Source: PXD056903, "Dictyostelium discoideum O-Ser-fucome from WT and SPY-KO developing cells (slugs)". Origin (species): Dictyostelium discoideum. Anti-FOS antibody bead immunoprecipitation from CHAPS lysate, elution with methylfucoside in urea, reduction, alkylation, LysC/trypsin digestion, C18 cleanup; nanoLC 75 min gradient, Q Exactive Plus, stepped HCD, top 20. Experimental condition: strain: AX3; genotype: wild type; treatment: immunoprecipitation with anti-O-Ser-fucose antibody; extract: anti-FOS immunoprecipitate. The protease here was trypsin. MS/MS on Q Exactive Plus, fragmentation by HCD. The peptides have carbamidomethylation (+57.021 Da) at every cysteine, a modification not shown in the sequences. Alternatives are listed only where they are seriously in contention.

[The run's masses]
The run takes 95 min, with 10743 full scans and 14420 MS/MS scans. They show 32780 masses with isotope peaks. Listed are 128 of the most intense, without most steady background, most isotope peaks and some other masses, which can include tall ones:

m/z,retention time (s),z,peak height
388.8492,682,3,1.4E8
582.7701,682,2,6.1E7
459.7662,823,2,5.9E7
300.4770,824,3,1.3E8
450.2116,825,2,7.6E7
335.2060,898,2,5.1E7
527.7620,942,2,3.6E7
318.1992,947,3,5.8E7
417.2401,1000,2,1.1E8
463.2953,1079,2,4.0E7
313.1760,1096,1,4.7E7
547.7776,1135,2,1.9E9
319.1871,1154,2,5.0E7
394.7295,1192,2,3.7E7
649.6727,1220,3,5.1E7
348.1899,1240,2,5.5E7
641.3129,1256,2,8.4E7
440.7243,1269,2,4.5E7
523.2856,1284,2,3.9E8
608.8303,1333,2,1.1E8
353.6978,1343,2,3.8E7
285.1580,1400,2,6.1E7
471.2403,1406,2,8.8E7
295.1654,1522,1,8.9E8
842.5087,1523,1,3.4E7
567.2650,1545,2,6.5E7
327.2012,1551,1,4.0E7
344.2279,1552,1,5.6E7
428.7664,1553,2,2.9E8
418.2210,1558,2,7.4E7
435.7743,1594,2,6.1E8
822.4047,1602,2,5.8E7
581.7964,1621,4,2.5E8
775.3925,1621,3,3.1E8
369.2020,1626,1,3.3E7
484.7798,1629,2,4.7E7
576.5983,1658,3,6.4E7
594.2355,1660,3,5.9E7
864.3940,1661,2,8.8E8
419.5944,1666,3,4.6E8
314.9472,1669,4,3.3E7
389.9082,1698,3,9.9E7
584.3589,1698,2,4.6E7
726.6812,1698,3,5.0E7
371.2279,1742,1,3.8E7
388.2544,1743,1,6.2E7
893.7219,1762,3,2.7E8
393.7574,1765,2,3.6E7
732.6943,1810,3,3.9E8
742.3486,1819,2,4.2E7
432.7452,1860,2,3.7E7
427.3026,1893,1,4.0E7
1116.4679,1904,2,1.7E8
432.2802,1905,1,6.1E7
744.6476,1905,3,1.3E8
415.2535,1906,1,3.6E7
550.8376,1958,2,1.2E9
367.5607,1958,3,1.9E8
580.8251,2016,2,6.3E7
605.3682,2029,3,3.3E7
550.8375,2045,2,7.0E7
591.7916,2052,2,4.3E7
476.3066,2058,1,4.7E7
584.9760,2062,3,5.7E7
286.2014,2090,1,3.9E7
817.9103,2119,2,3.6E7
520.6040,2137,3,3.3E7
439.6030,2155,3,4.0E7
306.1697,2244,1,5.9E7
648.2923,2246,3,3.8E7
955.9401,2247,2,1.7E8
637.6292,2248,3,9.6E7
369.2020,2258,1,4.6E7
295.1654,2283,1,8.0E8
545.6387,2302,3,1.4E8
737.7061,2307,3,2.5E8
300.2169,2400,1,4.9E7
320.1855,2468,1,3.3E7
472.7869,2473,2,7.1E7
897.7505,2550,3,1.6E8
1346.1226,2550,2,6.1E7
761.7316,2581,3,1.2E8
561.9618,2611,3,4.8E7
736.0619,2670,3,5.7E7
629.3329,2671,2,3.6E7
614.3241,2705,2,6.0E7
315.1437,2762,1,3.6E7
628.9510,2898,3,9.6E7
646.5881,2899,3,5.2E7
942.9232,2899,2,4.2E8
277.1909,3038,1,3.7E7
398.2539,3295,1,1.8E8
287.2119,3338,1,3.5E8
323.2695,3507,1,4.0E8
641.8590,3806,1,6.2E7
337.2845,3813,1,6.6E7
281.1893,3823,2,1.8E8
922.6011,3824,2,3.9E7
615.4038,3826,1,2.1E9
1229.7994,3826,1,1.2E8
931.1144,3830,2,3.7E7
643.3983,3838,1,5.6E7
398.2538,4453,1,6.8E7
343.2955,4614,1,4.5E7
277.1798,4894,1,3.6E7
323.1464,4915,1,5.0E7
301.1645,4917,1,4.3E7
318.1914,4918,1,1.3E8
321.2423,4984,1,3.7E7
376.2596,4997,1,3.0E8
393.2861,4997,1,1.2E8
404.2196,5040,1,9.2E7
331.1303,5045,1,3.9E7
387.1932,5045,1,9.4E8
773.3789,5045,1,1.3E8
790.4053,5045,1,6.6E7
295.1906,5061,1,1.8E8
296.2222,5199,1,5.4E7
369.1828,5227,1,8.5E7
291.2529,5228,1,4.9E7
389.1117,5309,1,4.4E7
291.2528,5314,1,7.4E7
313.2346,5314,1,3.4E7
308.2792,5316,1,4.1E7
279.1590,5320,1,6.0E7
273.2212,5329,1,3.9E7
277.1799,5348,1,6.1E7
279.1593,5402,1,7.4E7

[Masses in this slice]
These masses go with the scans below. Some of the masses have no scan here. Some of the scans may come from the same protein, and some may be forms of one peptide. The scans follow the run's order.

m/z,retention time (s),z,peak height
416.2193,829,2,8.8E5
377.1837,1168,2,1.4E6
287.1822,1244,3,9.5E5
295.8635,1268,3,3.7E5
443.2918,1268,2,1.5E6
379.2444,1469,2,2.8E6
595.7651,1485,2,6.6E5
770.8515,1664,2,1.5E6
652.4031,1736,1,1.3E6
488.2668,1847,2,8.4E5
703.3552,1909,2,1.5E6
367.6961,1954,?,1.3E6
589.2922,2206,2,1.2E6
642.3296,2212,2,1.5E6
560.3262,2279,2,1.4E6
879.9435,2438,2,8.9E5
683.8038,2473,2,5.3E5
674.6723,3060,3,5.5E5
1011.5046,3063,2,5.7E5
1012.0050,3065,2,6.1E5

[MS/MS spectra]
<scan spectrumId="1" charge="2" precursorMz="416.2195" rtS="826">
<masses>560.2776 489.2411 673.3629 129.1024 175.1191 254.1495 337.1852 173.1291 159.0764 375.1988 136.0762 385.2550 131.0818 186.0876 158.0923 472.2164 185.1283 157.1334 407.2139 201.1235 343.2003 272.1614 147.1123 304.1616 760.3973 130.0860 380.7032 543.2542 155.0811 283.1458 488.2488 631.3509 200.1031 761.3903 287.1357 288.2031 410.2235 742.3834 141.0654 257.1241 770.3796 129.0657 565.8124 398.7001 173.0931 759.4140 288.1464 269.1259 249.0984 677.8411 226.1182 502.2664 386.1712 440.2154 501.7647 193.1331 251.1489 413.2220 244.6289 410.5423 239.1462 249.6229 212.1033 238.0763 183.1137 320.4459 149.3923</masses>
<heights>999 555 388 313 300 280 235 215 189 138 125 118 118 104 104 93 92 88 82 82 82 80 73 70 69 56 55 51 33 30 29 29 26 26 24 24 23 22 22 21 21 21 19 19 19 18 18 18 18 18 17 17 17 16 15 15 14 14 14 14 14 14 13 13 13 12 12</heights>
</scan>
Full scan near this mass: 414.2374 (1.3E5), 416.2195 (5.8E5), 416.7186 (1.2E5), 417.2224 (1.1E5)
Peak annotations: a2+ (131.0818), b2-H2O+ (141.0654), int(LA-CO) (157.1334), y1-NH3+ (158.0923), b2+ (159.0764), int(SL-CO) (173.1291), y1+ (175.1191), int(SL-H2O) (183.1137), int(LA) (185.1283), int(AN) (186.0876), int(SL) (201.1235), b3-H2O+ (254.1495), int(ANA) (257.1241), b3+ (272.1614), y2-NH3+ (287.1357), y2+ (304.1616), y6++ (337.1852), b4+ (343.2003), y3+ (375.1988), y7++ (380.7032), parent-H2O++ (407.2139), b5-NH3+ (440.2154), y4-NH3+ (472.2164), y4+ (489.2411), y5-NH3+ (543.2542), y5+ (560.2776), y6+ (673.3629), y7-H2O+ (742.3834), y7+ (760.3973)
First choice: ASLANAER (confidence 99%)

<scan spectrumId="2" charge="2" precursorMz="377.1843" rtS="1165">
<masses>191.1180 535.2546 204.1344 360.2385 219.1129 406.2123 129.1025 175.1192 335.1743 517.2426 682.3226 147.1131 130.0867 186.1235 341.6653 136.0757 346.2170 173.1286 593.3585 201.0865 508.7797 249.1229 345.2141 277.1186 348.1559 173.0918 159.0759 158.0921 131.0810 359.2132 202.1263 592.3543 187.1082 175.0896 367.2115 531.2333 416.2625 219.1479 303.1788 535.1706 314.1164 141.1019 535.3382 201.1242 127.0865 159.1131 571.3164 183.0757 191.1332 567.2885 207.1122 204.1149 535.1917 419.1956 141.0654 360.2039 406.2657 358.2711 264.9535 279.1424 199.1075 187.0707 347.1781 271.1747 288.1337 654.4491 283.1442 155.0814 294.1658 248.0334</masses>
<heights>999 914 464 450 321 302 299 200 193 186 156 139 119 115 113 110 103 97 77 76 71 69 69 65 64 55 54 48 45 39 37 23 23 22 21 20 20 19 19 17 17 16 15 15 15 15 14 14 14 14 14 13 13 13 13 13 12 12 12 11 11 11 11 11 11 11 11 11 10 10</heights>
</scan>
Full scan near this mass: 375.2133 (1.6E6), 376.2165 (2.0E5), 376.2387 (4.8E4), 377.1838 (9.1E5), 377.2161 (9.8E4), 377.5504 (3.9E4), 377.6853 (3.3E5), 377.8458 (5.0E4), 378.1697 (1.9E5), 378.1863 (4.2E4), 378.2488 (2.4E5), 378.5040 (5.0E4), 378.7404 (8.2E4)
Peak annotations: y1-H2O+ (129.1025), y1-NH3+ (130.0867), y1+ (147.1131), int(EA-CO) (173.0918), int(EA-H2O) (183.0757), y2-H2O+ (186.1235), y2-NH3+ (187.1082), a2+ (191.1180), int(EA) (201.0865), y2+ (204.1344), b2+ (219.1129), int(FE-CO) (249.1229), int(FE) (277.1186), y3+ (335.1743), y6++ (341.6653), b3+ (348.1559), y4+ (406.2123), b4+ (419.1956), y5-H2O+ (517.2426), y5+ (535.2546), y6+ (682.3226)
First choice: AFEAMGK (confidence 99%)

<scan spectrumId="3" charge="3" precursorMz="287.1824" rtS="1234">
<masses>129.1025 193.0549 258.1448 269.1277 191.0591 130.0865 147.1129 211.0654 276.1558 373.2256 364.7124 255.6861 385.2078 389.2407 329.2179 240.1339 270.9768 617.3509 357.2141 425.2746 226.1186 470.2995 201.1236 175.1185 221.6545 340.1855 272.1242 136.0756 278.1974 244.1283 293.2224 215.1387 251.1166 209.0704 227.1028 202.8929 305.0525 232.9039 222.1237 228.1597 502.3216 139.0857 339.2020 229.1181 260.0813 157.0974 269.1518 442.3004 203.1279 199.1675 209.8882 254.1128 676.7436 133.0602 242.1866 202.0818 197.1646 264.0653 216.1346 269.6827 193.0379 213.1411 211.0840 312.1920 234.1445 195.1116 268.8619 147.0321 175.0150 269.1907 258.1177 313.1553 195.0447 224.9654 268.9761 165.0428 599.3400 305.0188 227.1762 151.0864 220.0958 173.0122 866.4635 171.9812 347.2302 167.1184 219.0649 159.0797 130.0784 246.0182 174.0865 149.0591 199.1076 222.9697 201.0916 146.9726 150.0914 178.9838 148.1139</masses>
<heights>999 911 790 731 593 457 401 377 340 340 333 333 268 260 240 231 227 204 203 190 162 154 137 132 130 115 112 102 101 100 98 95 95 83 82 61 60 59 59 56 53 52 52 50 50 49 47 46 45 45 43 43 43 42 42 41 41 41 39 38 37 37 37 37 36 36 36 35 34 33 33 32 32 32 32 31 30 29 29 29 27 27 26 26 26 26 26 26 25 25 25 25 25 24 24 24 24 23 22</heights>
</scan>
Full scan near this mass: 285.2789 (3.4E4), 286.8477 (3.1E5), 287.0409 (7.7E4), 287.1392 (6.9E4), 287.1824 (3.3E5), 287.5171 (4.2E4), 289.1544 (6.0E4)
Peak annotations: y1-H2O+ (129.1025), y1-NH3+ (130.0865), y1+ (147.1129), b2+ (242.1866), y2-H2O+ (258.1448), y2+ (276.1558), a3+ (329.2179), b3-H2O+ (339.2020), b3-NH3+ (340.1855), b3+ (357.2141), y6-NH3++ (364.7124), y6++ (373.2256), y3+ (389.2407), a4+ (442.3004), b4+ (470.2995), y4+ (502.3216), y5-H2O+ (599.3400), y5+ (617.3509)
First choice: IKDLLEK via the M+1 peak (confidence 98%)

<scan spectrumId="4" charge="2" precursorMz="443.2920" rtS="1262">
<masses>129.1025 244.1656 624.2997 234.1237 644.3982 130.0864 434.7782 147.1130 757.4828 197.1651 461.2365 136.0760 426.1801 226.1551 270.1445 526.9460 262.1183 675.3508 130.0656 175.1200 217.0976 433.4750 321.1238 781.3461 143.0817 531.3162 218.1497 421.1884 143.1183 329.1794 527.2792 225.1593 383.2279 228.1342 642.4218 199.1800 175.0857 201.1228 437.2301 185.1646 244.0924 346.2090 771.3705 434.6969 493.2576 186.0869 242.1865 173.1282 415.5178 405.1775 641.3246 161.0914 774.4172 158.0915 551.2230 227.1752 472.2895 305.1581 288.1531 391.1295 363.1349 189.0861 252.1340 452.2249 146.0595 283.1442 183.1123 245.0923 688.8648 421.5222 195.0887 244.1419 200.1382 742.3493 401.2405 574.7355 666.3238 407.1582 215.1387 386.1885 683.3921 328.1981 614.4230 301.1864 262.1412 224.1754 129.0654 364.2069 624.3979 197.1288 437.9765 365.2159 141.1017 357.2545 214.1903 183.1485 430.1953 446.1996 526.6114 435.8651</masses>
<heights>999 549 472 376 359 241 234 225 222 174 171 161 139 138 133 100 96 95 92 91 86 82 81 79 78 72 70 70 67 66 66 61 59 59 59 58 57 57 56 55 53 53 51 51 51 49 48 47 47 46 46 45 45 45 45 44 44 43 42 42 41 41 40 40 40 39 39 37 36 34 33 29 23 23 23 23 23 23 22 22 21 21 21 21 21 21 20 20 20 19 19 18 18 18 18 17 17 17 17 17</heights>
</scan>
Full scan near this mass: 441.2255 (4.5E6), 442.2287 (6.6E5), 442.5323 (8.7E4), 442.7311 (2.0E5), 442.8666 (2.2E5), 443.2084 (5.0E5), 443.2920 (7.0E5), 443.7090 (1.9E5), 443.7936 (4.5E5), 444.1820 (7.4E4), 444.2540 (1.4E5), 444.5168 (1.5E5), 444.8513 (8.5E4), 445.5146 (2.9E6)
Peak annotations: y1-H2O+ (129.1025), y1-NH3+ (130.0864), y1+ (147.1130), a2+ (214.1903), b2-H2O+ (224.1754), b2-NH3+ (225.1593), y2-H2O+ (226.1551), b2+ (242.1865), y2+ (244.1656), int(LSS-H2O) (270.1445), int(LSS) (288.1531), int(ILSS) (401.2405), parent-NH3++ (434.7782), y5+ (531.3162), a6+ (614.4230), b6+ (642.4218), y6+ (644.3982), y7+ (757.4828)
First choice: KILSSLPK (confidence 85%); or KLLSSLPK (confidence 15%)
I/L variants: identical fragment masses.
Likely co-fragmented peptide: NFYDQAK (2+), giving y2+ (218.1497), b2+ (262.1183), y3+ (346.2090), y4+ (461.2365), y5+ (624.2997), y6+ (771.3705)

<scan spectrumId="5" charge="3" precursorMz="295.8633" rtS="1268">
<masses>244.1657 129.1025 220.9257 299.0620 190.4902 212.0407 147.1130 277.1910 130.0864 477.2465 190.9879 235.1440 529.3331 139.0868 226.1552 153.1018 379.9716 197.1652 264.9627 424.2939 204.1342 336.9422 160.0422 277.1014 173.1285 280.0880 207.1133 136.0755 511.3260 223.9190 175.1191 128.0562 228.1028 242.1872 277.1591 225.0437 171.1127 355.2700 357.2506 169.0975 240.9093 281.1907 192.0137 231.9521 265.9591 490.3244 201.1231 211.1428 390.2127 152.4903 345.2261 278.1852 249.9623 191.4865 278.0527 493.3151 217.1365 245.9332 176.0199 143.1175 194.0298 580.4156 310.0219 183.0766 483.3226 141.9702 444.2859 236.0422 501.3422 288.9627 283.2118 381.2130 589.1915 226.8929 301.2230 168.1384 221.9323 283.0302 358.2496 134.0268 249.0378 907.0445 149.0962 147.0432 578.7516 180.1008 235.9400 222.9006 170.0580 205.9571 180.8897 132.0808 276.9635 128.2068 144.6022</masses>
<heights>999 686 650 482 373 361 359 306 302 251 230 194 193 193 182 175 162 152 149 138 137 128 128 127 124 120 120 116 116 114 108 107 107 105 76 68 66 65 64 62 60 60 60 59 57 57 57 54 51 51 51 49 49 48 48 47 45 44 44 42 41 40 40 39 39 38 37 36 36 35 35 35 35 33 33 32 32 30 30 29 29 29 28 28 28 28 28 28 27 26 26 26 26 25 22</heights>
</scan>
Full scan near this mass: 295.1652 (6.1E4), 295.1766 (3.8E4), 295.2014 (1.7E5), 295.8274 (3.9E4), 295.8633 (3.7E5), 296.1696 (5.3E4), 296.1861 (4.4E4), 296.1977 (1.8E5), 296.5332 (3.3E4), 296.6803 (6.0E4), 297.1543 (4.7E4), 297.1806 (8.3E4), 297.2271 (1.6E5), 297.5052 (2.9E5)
The same neutral mass as scan 4, in a different charge state and at about the same time. Shared peaks include scan 4's b2+, y1+ and y2+.
Peak annotations: y1-H2O+ (129.1025), y1-NH3+ (130.0864), y1+ (147.1130), y2-H2O+ (226.1552), b2+ (242.1872), y2+ (244.1657), b3+ (355.2700), y3+ (357.2506), b4-H2O+ (424.2939), y4+ (444.2859), a5+ (501.3422), b5-H2O+ (511.3260), b5+ (529.3331)
First choice: KILSSLPK (confidence 85%); or KLLSSLPK (confidence 15%)
I/L variants: identical fragment masses.

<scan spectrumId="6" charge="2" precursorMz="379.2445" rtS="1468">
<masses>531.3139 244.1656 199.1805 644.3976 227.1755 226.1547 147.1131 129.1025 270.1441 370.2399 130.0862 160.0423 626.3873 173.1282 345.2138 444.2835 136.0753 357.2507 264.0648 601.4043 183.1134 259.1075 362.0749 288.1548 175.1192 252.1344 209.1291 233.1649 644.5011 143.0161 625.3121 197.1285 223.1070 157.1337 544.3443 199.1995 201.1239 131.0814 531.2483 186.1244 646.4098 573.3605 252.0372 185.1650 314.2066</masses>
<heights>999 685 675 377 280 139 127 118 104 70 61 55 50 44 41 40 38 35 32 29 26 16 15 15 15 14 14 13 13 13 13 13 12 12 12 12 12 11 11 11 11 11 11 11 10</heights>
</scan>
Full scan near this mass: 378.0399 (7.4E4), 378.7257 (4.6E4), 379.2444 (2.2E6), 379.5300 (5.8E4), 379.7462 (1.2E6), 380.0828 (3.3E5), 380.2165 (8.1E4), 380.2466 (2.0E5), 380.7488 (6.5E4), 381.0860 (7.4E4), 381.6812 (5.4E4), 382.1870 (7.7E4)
Compared with scan 5, the neutral mass is about 128.09 Da lighter. Recurring here: that scan's y1+, y2+, y3+ and y4+. Shifted by that mass: that scan's b3+ to 227.1755 (b2+ here).
Peak annotations: y1-H2O+ (129.1025), y1-NH3+ (130.0862), y1+ (147.1131), int(LS-CO) (173.1282), int(LS-H2O) (183.1134), a2+ (199.1805), int(LS) (201.1239), y2-H2O+ (226.1547), b2+ (227.1755), y2+ (244.1656), int(LSS-H2O) (270.1441), int(LSS) (288.1548), b3+ (314.2066), y3+ (357.2507), parent-H2O++ (370.2399), y4+ (444.2835), y5+ (531.3139), y6-H2O+ (626.3873), y6+ (644.3976)
First choice: ILSSLPK (confidence 85%); or LLSSLPK (confidence 15%)
I/L variants: identical fragment masses.

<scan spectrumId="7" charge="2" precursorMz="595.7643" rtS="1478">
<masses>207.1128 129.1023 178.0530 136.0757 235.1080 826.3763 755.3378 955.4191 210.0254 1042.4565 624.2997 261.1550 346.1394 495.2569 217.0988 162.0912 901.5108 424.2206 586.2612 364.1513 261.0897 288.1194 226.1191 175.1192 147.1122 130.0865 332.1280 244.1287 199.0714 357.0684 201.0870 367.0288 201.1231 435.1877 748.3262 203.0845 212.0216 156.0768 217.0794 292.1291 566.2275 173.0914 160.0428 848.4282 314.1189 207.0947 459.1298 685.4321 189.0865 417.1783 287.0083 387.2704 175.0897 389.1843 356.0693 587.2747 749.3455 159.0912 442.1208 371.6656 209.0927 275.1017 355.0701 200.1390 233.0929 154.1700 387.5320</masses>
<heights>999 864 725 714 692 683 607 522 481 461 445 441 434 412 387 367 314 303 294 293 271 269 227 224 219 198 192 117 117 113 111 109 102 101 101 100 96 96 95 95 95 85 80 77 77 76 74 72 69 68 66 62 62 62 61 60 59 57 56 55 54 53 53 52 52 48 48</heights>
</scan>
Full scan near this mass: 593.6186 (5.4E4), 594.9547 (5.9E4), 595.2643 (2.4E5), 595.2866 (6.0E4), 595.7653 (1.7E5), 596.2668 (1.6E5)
Peak annotations: y1-H2O+ (129.1023), y1-NH3+ (130.0865), imm Y (136.0757), y1+ (147.1122), int(EA-CO) (173.0914), int(AM-CO) (175.0897), int(EA) (201.0870), int(AM) (203.0845), a2+ (207.1128), b2-H2O+ (217.0988), b2+ (235.1080), y2-NH3+ (244.1287), int(ME) (261.0897), y2+ (261.1550), int(SEA) (288.1194), int(EAM-H2O) (314.1189), int(EAM) (332.1280), b3-H2O+ (346.1394), b3+ (364.1513), b4-H2O+ (417.1783), y3+ (424.2206), b4+ (435.1877), y4+ (495.2569), b5+ (566.2275), parent-H2O++ (586.2612), y5+ (624.2997), y6+ (755.3378), y7+ (826.3763), y8+ (955.4191), y9+ (1042.4565)
First choice: FSEAMEAYNK via the M+1 peak (confidence 99%)

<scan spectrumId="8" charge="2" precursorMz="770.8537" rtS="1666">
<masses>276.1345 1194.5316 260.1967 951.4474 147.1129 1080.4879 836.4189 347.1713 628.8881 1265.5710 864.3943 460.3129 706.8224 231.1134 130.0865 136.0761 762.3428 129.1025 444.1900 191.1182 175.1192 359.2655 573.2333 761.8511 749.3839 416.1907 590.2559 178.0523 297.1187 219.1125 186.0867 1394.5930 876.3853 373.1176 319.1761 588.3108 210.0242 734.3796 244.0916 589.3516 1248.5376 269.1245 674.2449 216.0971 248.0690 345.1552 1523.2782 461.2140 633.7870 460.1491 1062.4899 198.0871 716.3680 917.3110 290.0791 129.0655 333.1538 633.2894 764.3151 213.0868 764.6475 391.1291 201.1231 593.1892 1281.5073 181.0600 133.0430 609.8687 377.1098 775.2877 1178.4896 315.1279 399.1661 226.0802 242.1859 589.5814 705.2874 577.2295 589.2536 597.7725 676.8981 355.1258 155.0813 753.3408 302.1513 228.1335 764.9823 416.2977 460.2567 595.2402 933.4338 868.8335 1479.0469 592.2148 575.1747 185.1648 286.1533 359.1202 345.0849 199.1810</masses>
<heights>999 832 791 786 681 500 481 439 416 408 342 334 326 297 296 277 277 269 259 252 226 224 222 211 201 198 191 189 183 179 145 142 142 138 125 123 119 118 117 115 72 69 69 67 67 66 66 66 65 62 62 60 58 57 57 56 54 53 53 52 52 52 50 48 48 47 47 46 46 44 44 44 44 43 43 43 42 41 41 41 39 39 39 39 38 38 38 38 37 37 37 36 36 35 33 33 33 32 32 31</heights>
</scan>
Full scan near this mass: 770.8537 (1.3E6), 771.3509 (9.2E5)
Peak annotations: b2+ (129.0655), y1-H2O+ (129.1025), y1-NH3+ (130.0865), imm C(cam) (133.0430), y1+ (147.1129), int(AN) (186.0867), int(AF-CO) (191.1182), int(TV) (201.1231), int(NE-CO) (216.0971), int(AF) (219.1125), int(NE-H2O) (226.0802), y2-H2O+ (242.1859), int(NE) (244.0916), int(SC) (248.0690), y2+ (260.1967), b3+ (276.1345), int(CE) (290.0791), int(ANE-H2O) (297.1187), int(ANE) (315.1279), a4+ (319.1761), int(FAN) (333.1538), b4+ (347.1713), int(NED) (359.1202), y3+ (359.2655), int(CET-H2O) (373.1176), int(SCE) (377.1098), int(CET) (391.1291), b5-NH3+ (444.1900), y4+ (460.3129), b5+ (461.2140), b6-NH3+ (573.2333), y10-NH3++ (589.2536), y5+ (589.3516), b6+ (590.2559), y10++ (597.7725), y11++ (633.2894), y11++ iso1 (633.7870), b7+ (705.2874), y12++ (706.8224), y6+ (749.3839), parent-H2O++ (761.8511), parent-NH3++ (762.3428), b8-NH3+ (775.2877), y7+ (836.4189), y8-H2O+ (933.4338), y8+ (951.4474), y9+ (1080.4879), y10+ (1194.5316), y11-NH3+ (1248.5376), y11+ (1265.5710), b12+ (1281.5073), b13+ (1394.5930)
First choice: GAFANEDSCETVIK (confidence 99%)

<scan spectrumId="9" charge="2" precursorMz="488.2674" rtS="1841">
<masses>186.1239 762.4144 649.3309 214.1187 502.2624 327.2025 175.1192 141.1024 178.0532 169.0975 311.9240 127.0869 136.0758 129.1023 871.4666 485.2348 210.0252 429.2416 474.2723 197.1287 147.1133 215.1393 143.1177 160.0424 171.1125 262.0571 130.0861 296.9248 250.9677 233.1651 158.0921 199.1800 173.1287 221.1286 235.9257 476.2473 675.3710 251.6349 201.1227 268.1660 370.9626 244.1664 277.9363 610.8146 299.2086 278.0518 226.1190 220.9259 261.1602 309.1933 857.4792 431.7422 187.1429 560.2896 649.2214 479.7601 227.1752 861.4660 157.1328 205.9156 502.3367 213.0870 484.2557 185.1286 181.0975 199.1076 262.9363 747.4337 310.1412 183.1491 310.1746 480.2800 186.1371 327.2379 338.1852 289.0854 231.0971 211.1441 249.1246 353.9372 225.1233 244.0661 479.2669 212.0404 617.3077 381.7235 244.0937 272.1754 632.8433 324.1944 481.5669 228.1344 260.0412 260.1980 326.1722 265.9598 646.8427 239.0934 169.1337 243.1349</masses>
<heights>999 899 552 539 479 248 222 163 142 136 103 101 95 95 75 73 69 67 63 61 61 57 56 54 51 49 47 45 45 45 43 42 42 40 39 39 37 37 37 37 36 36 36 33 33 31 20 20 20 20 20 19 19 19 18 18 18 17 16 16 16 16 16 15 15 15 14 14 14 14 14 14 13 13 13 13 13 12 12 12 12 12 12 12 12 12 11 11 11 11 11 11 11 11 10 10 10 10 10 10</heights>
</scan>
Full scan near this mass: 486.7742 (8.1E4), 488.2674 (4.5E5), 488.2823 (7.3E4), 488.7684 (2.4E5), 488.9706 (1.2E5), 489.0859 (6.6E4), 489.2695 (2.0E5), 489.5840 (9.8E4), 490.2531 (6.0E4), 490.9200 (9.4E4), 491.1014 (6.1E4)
Peak annotations: y1-NH3+ (158.0921), int(PT-CO) (171.1125), y1+ (175.1192), int(PT-H2O) (181.0975), a2+ (186.1239), int(PT) (199.1076), int(TE-H2O) (213.0870), b2+ (214.1187), int(TE) (231.0971), int(LF-CO) (233.1651), y4++ (251.6349), int(LF) (261.1602), a3+ (299.2086), b3-H2O+ (309.1933), b3-NH3+ (310.1746), b3+ (327.2025), b4+ (474.2723), parent-H2O++ (479.2669), y4-H2O+ (484.2557), y4-NH3+ (485.2348), y4+ (502.2624), y5+ (649.3309), y6+ (762.4144)
First choice: NVLFPTER (confidence 99%)

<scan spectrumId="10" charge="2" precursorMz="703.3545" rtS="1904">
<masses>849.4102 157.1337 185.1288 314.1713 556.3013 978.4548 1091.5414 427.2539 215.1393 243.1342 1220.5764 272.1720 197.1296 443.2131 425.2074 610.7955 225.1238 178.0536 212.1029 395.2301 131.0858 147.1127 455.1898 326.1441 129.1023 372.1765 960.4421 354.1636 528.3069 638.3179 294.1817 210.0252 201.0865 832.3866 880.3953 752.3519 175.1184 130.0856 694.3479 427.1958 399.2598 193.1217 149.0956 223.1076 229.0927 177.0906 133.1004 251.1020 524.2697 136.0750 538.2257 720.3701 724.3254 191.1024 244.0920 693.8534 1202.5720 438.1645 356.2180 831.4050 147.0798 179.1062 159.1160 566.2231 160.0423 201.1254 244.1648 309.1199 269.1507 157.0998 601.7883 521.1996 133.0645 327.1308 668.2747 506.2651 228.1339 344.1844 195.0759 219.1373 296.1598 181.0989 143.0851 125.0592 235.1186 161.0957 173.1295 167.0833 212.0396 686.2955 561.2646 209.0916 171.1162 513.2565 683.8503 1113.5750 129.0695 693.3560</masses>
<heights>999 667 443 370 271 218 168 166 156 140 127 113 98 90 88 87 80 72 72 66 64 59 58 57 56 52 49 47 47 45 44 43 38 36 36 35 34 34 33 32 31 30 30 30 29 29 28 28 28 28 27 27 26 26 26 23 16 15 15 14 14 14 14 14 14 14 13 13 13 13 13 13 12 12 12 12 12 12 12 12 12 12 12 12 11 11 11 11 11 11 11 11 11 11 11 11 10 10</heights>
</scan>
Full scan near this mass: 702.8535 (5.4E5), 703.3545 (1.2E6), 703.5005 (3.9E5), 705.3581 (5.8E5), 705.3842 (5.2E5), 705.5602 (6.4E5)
Peak annotations: y1-H2O+ (129.1023), y1-NH3+ (130.0856), y1+ (147.1127), a2+ (157.1337), b2+ (185.1288), int(PN) (212.1029), int(IE-CO) (215.1393), int(IE-H2O) (225.1238), int(NN) (229.0927), int(IE) (243.1342), int(NE) (244.0920), y2+ (294.1817), b3-H2O+ (296.1598), b3+ (314.1713), int(PNN) (326.1441), int(ELE-H2O) (354.1636), int(IEL) (356.2180), int(ELE) (372.1765), y3+ (395.2301), a4+ (399.2598), y7++ (425.2074), b4+ (427.2539), int(EPNN) (455.1898), y4-H2O+ (506.2651), y4+ (524.2697), a5+ (528.3069), b5+ (556.3013), y10-H2O++ (601.7883), y10++ (610.7955), y5+ (638.3179), parent-H2O++ (693.8534), parent-NH3++ (694.3479), y6+ (752.3519), y7-H2O+ (831.4050), y7-NH3+ (832.3866), y7+ (849.4102), y8-H2O+ (960.4421), y8+ (978.4548), y9+ (1091.5414), y10-H2O+ (1202.5720), y10+ (1220.5764)
First choice: AIELEPNNETFK via the M+1 peak (confidence 99%)

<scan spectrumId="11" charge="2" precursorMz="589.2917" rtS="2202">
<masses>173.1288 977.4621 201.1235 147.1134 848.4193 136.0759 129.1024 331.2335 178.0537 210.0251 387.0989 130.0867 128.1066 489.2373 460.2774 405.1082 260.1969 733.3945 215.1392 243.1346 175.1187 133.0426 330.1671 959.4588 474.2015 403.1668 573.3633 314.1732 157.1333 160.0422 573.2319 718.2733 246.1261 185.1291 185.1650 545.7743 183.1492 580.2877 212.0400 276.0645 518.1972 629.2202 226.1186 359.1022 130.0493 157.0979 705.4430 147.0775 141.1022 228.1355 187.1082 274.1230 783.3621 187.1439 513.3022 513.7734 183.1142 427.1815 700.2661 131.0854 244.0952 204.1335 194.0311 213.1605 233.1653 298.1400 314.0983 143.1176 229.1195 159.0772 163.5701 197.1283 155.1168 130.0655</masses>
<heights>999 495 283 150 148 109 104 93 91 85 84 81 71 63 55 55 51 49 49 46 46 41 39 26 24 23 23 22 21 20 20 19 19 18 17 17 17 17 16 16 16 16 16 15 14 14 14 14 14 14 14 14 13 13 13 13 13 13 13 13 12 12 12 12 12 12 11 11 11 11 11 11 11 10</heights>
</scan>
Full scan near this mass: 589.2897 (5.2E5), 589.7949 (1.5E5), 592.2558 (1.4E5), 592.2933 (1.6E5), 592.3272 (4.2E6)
Peak annotations: y1-H2O+ (129.1024), y1-NH3+ (130.0867), imm C(cam) (133.0426), y1+ (147.1134), int(AI-CO) (157.1333), a2+ (173.1288), b2-H2O+ (183.1142), int(AI) (185.1291), b2+ (201.1235), int(IE-CO) (215.1392), int(IE) (243.1346), int(CL-CO) (246.1261), y2+ (260.1969), int(CL) (274.1230), int(DC) (276.0645), int(LEA) (314.1732), b3+ (330.1671), y3+ (331.2335), int(EDC-H2O) (387.0989), int(CLE) (403.1668), int(EDC) (405.1082), b4-H2O+ (427.1815), y4+ (460.2774), int(CLEA) (474.2015), y8++ (489.2373), y9++ (545.7743), y5+ (573.3633), parent-H2O++ (580.2877), y6+ (733.3945), y7+ (848.4193), y8-H2O+ (959.4588), y8+ (977.4621)
First choice: SIEDCLEAIK (confidence 99%)

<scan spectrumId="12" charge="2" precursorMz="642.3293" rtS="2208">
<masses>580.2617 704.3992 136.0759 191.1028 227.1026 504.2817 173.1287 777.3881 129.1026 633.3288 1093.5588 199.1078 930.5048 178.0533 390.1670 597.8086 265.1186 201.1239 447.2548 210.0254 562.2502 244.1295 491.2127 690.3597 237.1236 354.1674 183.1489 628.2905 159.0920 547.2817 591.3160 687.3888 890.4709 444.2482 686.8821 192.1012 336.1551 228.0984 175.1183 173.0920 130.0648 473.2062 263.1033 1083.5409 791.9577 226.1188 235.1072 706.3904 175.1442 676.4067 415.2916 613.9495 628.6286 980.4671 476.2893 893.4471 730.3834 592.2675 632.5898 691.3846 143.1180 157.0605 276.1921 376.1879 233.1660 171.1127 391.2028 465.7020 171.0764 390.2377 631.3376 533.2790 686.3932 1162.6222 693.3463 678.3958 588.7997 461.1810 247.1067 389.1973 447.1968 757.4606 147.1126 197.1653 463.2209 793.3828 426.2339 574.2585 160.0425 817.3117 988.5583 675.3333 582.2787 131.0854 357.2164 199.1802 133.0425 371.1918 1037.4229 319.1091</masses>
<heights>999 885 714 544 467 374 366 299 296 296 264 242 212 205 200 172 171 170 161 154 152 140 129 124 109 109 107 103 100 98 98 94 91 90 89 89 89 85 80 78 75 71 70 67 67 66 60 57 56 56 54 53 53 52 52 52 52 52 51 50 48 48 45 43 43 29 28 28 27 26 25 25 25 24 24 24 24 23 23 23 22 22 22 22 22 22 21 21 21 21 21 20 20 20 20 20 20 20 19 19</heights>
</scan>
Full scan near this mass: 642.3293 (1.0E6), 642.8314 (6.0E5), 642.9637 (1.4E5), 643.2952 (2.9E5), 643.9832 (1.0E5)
Peak annotations: imm Y (136.0759), y2-H2O+ (173.0920), a2+ (173.1287), y2+ (191.1028), int(PE-CO) (199.1078), b2+ (201.1239), int(PE) (227.1026), int(DF-CO) (235.1072), int(YT-CO) (237.1236), int(KD) (244.1295), int(YT-H2O) (247.1067), int(DF) (263.1033), int(YT) (265.1186), y3-H2O+ (336.1551), y3+ (354.1674), int(DFI) (376.1879), int(PEY) (390.1670), b4-H2O+ (426.2339), b4+ (444.2482), int(PEYT) (491.2127), int(KDFI) (504.2817), b9++ (547.2817), y5-H2O+ (562.2502), y5+ (580.2617), b10-H2O++ (588.7997), b5+ (591.3160), b10++ (597.8086), parent-H2O++ (633.3288), y6-H2O+ (675.3333), a6+ (676.4067), b6-H2O+ (686.3932), y6+ (693.3463), b6+ (704.3992), b8+ (930.5048), y9+ (1083.5409), b9+ (1093.5588)
First choice: TVKDFIPEYTA (confidence 99%)

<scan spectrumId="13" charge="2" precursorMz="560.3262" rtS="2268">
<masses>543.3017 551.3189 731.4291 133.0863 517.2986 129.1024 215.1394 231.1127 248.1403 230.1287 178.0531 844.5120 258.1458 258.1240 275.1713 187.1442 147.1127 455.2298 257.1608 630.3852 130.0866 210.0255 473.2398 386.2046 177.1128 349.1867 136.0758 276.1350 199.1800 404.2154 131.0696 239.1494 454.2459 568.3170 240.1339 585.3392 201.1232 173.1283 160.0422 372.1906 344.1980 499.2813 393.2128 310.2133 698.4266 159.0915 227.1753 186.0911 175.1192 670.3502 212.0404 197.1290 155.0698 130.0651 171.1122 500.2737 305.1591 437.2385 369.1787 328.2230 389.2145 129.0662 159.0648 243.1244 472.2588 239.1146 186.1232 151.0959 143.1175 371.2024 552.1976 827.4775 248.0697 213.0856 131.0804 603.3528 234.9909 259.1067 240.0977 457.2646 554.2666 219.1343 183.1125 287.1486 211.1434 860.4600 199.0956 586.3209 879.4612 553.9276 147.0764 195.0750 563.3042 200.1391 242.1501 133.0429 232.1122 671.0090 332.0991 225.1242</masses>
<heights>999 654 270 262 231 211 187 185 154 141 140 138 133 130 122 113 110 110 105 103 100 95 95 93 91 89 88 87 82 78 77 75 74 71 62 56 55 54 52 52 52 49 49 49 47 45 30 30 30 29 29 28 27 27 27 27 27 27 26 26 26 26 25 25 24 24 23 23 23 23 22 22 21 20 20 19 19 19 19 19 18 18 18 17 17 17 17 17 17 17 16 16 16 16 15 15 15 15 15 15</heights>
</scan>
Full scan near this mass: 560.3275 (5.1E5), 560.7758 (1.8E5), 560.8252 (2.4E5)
Peak annotations: y1-H2O+ (129.1024), y1-NH3+ (130.0866), y1+ (147.1127), a2+ (248.1403), y2-H2O+ (257.1608), b2-H2O+ (258.1240), y2-NH3+ (258.1458), b2-NH3+ (259.1067), y2+ (275.1713), b2+ (276.1350), int(ITI-H2O) (310.2133), int(ITI) (328.2230), b3-H2O+ (371.2024), b3-NH3+ (372.1906), y3-H2O+ (386.2046), b3+ (389.2145), y3+ (404.2154), int(TILE) (457.2646), b4-H2O+ (472.2588), b4-NH3+ (473.2398), y4-H2O+ (499.2813), y4-NH3+ (500.2737), y4+ (517.2986), parent-H2O++ (551.3189), b5-H2O+ (585.3392), b5-NH3+ (586.3209), b5+ (603.3528), y5+ (630.3852), b6-H2O+ (698.4266), y6+ (731.4291), b7-H2O+ (827.4775), y7+ (844.5120)
First choice: QFITILEQK (confidence 99%)

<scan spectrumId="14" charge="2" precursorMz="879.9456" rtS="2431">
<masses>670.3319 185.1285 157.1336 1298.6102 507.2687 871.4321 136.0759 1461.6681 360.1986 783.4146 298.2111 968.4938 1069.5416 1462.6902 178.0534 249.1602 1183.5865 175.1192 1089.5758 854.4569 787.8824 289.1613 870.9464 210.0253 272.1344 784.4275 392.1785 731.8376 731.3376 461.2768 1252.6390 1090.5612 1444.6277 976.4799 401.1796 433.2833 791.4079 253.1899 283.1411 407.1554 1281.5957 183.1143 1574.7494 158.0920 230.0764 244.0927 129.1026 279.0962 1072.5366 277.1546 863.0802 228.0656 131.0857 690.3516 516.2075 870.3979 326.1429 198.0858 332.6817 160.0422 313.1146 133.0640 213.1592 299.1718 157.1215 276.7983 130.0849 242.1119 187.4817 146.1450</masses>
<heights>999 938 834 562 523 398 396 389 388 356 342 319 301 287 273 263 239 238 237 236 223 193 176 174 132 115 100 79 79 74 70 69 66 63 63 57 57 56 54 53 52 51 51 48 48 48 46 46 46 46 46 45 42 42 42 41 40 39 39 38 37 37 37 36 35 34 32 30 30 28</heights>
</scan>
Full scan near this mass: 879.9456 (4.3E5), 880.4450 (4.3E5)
Peak annotations: imm Y (136.0759), a2+ (157.1336), y1-NH3+ (158.0920), y1+ (175.1192), b2+ (185.1285), int(DN) (230.0764), int(LY-CO) (249.1602), y2-NH3+ (272.1344), int(LY) (277.1546), int(YD) (279.0962), y2+ (289.1613), b3+ (298.2111), int(NAI) (299.1718), y3+ (360.1986), int(LYD) (392.1785), int(NTNA) (401.1796), a4+ (433.2833), b4+ (461.2768), y4+ (507.2687), y5+ (670.3319), b6+ (690.3516), y12++ (731.3376), y12++ iso1 (731.8376), y6+ (783.4146), y13++ (787.8824), y7+ (854.4569), parent-H2O++ (870.9464), parent-NH3++ (871.4321), y8+ (968.4938), b9+ (976.4799), y9+ (1069.5416), b10-NH3+ (1072.5366), y10+ (1183.5865), y11-NH3+ (1281.5957), y11+ (1298.6102), y12+ (1461.6681), y13+ (1574.7494)
First choice: AILYDNTNAIYFANR (confidence 99%)

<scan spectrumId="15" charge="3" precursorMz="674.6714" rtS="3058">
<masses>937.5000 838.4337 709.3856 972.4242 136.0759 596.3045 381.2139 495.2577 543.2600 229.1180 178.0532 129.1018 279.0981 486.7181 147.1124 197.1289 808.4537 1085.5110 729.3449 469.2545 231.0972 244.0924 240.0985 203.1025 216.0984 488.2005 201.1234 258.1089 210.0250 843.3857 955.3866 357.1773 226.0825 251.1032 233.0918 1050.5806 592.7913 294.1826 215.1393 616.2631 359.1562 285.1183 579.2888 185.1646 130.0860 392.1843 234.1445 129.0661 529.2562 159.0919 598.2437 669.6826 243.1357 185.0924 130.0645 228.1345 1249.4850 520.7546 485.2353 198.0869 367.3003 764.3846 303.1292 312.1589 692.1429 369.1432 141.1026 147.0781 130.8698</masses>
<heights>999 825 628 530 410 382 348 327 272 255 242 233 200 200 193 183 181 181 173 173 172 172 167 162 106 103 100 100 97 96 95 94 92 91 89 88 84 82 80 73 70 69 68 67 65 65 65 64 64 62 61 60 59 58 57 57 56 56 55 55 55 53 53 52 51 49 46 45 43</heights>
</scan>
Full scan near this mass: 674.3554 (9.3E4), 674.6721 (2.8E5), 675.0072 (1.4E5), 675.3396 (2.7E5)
Peak annotations: y1-H2O+ (129.1018), y1-NH3+ (130.0860), y1+ (147.1124), int(IT-H2O) (197.1289), int(TN-H2O) (198.0869), int(VE-CO) (201.1234), a2+ (203.1025), int(IT) (215.1393), int(TN) (216.0984), int(NE-H2O) (226.0825), int(LN) (228.1345), int(VE) (229.1180), b2+ (231.0972), int(EQ-H2O) (240.0985), int(EI) (243.1357), int(NE) (244.0924), int(EQ) (258.1089), int(TNS-H2O) (285.1183), y2+ (294.1826), int(TNS) (303.1292), int(LNE) (357.1773), b3+ (359.1562), y3+ (381.2139), y8++ (469.2545), int(EQLN) (485.2353), b4+ (488.2005), y4+ (495.2577), y5+ (596.3045), b5-H2O+ (598.2437), b5+ (616.2631), y6+ (709.3856), b6+ (729.3449), y7+ (838.4337), b7+ (843.3857), y8+ (937.5000), b8+ (972.4242), y9+ (1050.5806), b9+ (1085.5110)
First choice: TEQEQLNEIVEITNSFK (confidence 99%)

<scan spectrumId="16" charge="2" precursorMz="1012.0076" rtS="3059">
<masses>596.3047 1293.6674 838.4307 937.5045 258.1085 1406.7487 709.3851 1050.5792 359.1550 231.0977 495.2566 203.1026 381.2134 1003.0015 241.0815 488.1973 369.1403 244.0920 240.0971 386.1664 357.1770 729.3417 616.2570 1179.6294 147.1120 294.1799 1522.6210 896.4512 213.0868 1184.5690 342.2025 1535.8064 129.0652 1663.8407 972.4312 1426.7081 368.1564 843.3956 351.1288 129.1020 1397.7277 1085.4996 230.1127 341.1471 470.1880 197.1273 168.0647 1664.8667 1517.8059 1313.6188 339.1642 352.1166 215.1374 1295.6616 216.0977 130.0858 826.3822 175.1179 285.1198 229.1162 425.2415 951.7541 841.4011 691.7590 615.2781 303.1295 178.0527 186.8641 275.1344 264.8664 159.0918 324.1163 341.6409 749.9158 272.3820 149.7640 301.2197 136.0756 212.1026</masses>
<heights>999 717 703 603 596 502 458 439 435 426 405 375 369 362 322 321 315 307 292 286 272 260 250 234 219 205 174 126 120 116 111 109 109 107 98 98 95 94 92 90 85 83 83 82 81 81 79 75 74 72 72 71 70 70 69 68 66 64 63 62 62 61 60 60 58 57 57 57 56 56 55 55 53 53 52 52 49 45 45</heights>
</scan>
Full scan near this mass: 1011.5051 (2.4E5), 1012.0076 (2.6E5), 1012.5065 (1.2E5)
Peak annotations: y1-H2O+ (129.1020), y1-NH3+ (130.0858), y1+ (147.1120), int(IT-H2O) (197.1273), a2+ (203.1026), b2-H2O+ (213.0868), int(IT) (215.1374), int(TN) (216.0977), int(VE) (229.1162), int(EQ-CO) (230.1127), b2+ (231.0977), int(EQ-H2O) (240.0971), int(NE) (244.0920), int(EQ) (258.1085), int(TNS-H2O) (285.1198), y2+ (294.1799), int(TNS) (303.1295), int(LNE-H2O) (339.1642), b3-H2O+ (341.1471), int(EIV) (342.2025), int(LNE) (357.1770), b3+ (359.1550), int(QEQ-H2O) (368.1564), y3+ (381.2134), int(QEQ) (386.1664), b4-H2O+ (470.1880), b4+ (488.1973), y4+ (495.2566), y5+ (596.3047), b5+ (616.2570), y6+ (709.3851), b6+ (729.3417), y7+ (838.4307), b7+ (843.3956), y15++ (896.4512), y8+ (937.5045), b8+ (972.4312), parent-NH3++ (1003.0015), y9+ (1050.5792), b9+ (1085.4996), y10+ (1179.6294), b10+ (1184.5690), y11+ (1293.6674), b11+ (1313.6188), y12+ (1406.7487), b12+ (1426.7081), y13-NH3+ (1517.8059), y14+ (1663.8407)
First choice: TEQEQLNEIVEITNSFK via the M+1 peak (confidence 99%)

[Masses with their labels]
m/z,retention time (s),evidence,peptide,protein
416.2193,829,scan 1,ASLANAER,sgt
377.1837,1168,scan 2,AFEAMGK,Uncharacterized protein (B0G0Y7)
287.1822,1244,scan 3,IKDLLEK via the M+1 peak,Uncharacterized protein (B0G0Y7) (or a close relative)
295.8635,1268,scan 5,KILSSLPK,Uncharacterized protein (B0G0Y7)
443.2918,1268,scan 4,KILSSLPK,Uncharacterized protein (B0G0Y7)
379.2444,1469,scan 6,ILSSLPK,Uncharacterized protein (B0G0Y7)
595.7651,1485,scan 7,FSEAMEAYNK via the M+1 peak,sgt
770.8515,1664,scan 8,GAFANEDSCETVIK,sgt
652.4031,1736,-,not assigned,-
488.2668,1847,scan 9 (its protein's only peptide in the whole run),NVLFPTER,cxdA (rests on one peptide)
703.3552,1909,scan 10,AIELEPNNETFK via the M+1 peak,sgt
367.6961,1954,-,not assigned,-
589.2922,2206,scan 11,SIEDCLEAIK,sgt
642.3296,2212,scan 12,TVKDFIPEYTA,Uncharacterized protein (B0G0Y7)
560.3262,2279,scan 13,QFITILEQK,sgt
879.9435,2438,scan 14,AILYDNTNAIYFANR,sgt
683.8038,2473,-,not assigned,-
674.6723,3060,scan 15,TEQEQLNEIVEITNSFK,Uncharacterized protein (B0G0Y7)
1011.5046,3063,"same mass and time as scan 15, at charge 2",TEQEQLNEIVEITNSFK,Uncharacterized protein (B0G0Y7)
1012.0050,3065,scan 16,TEQEQLNEIVEITNSFK via the M+1 peak,Uncharacterized protein (B0G0Y7)

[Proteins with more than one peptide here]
- Scans 1, 7, 8, 10, 11, 13 and 14: 7 peptides of Small glutamine-rich tetratricopeptide repeat-containing protein (sgt, Q54VG4). These scans cover residues 105-127, 171-185, 198-207 and 229-258 of its 334 residues.
- Scans 2, 3, 4, 5, 6, 12, 15 and 16: 6 peptides of Uncharacterized protein (DDB_G0268646, B0G0Y7). These scans cover residues 19-26, 33-39, 55-71, 77-83 and 95-105 of its 105 residues. 1 of the peptides could also come from a close relative.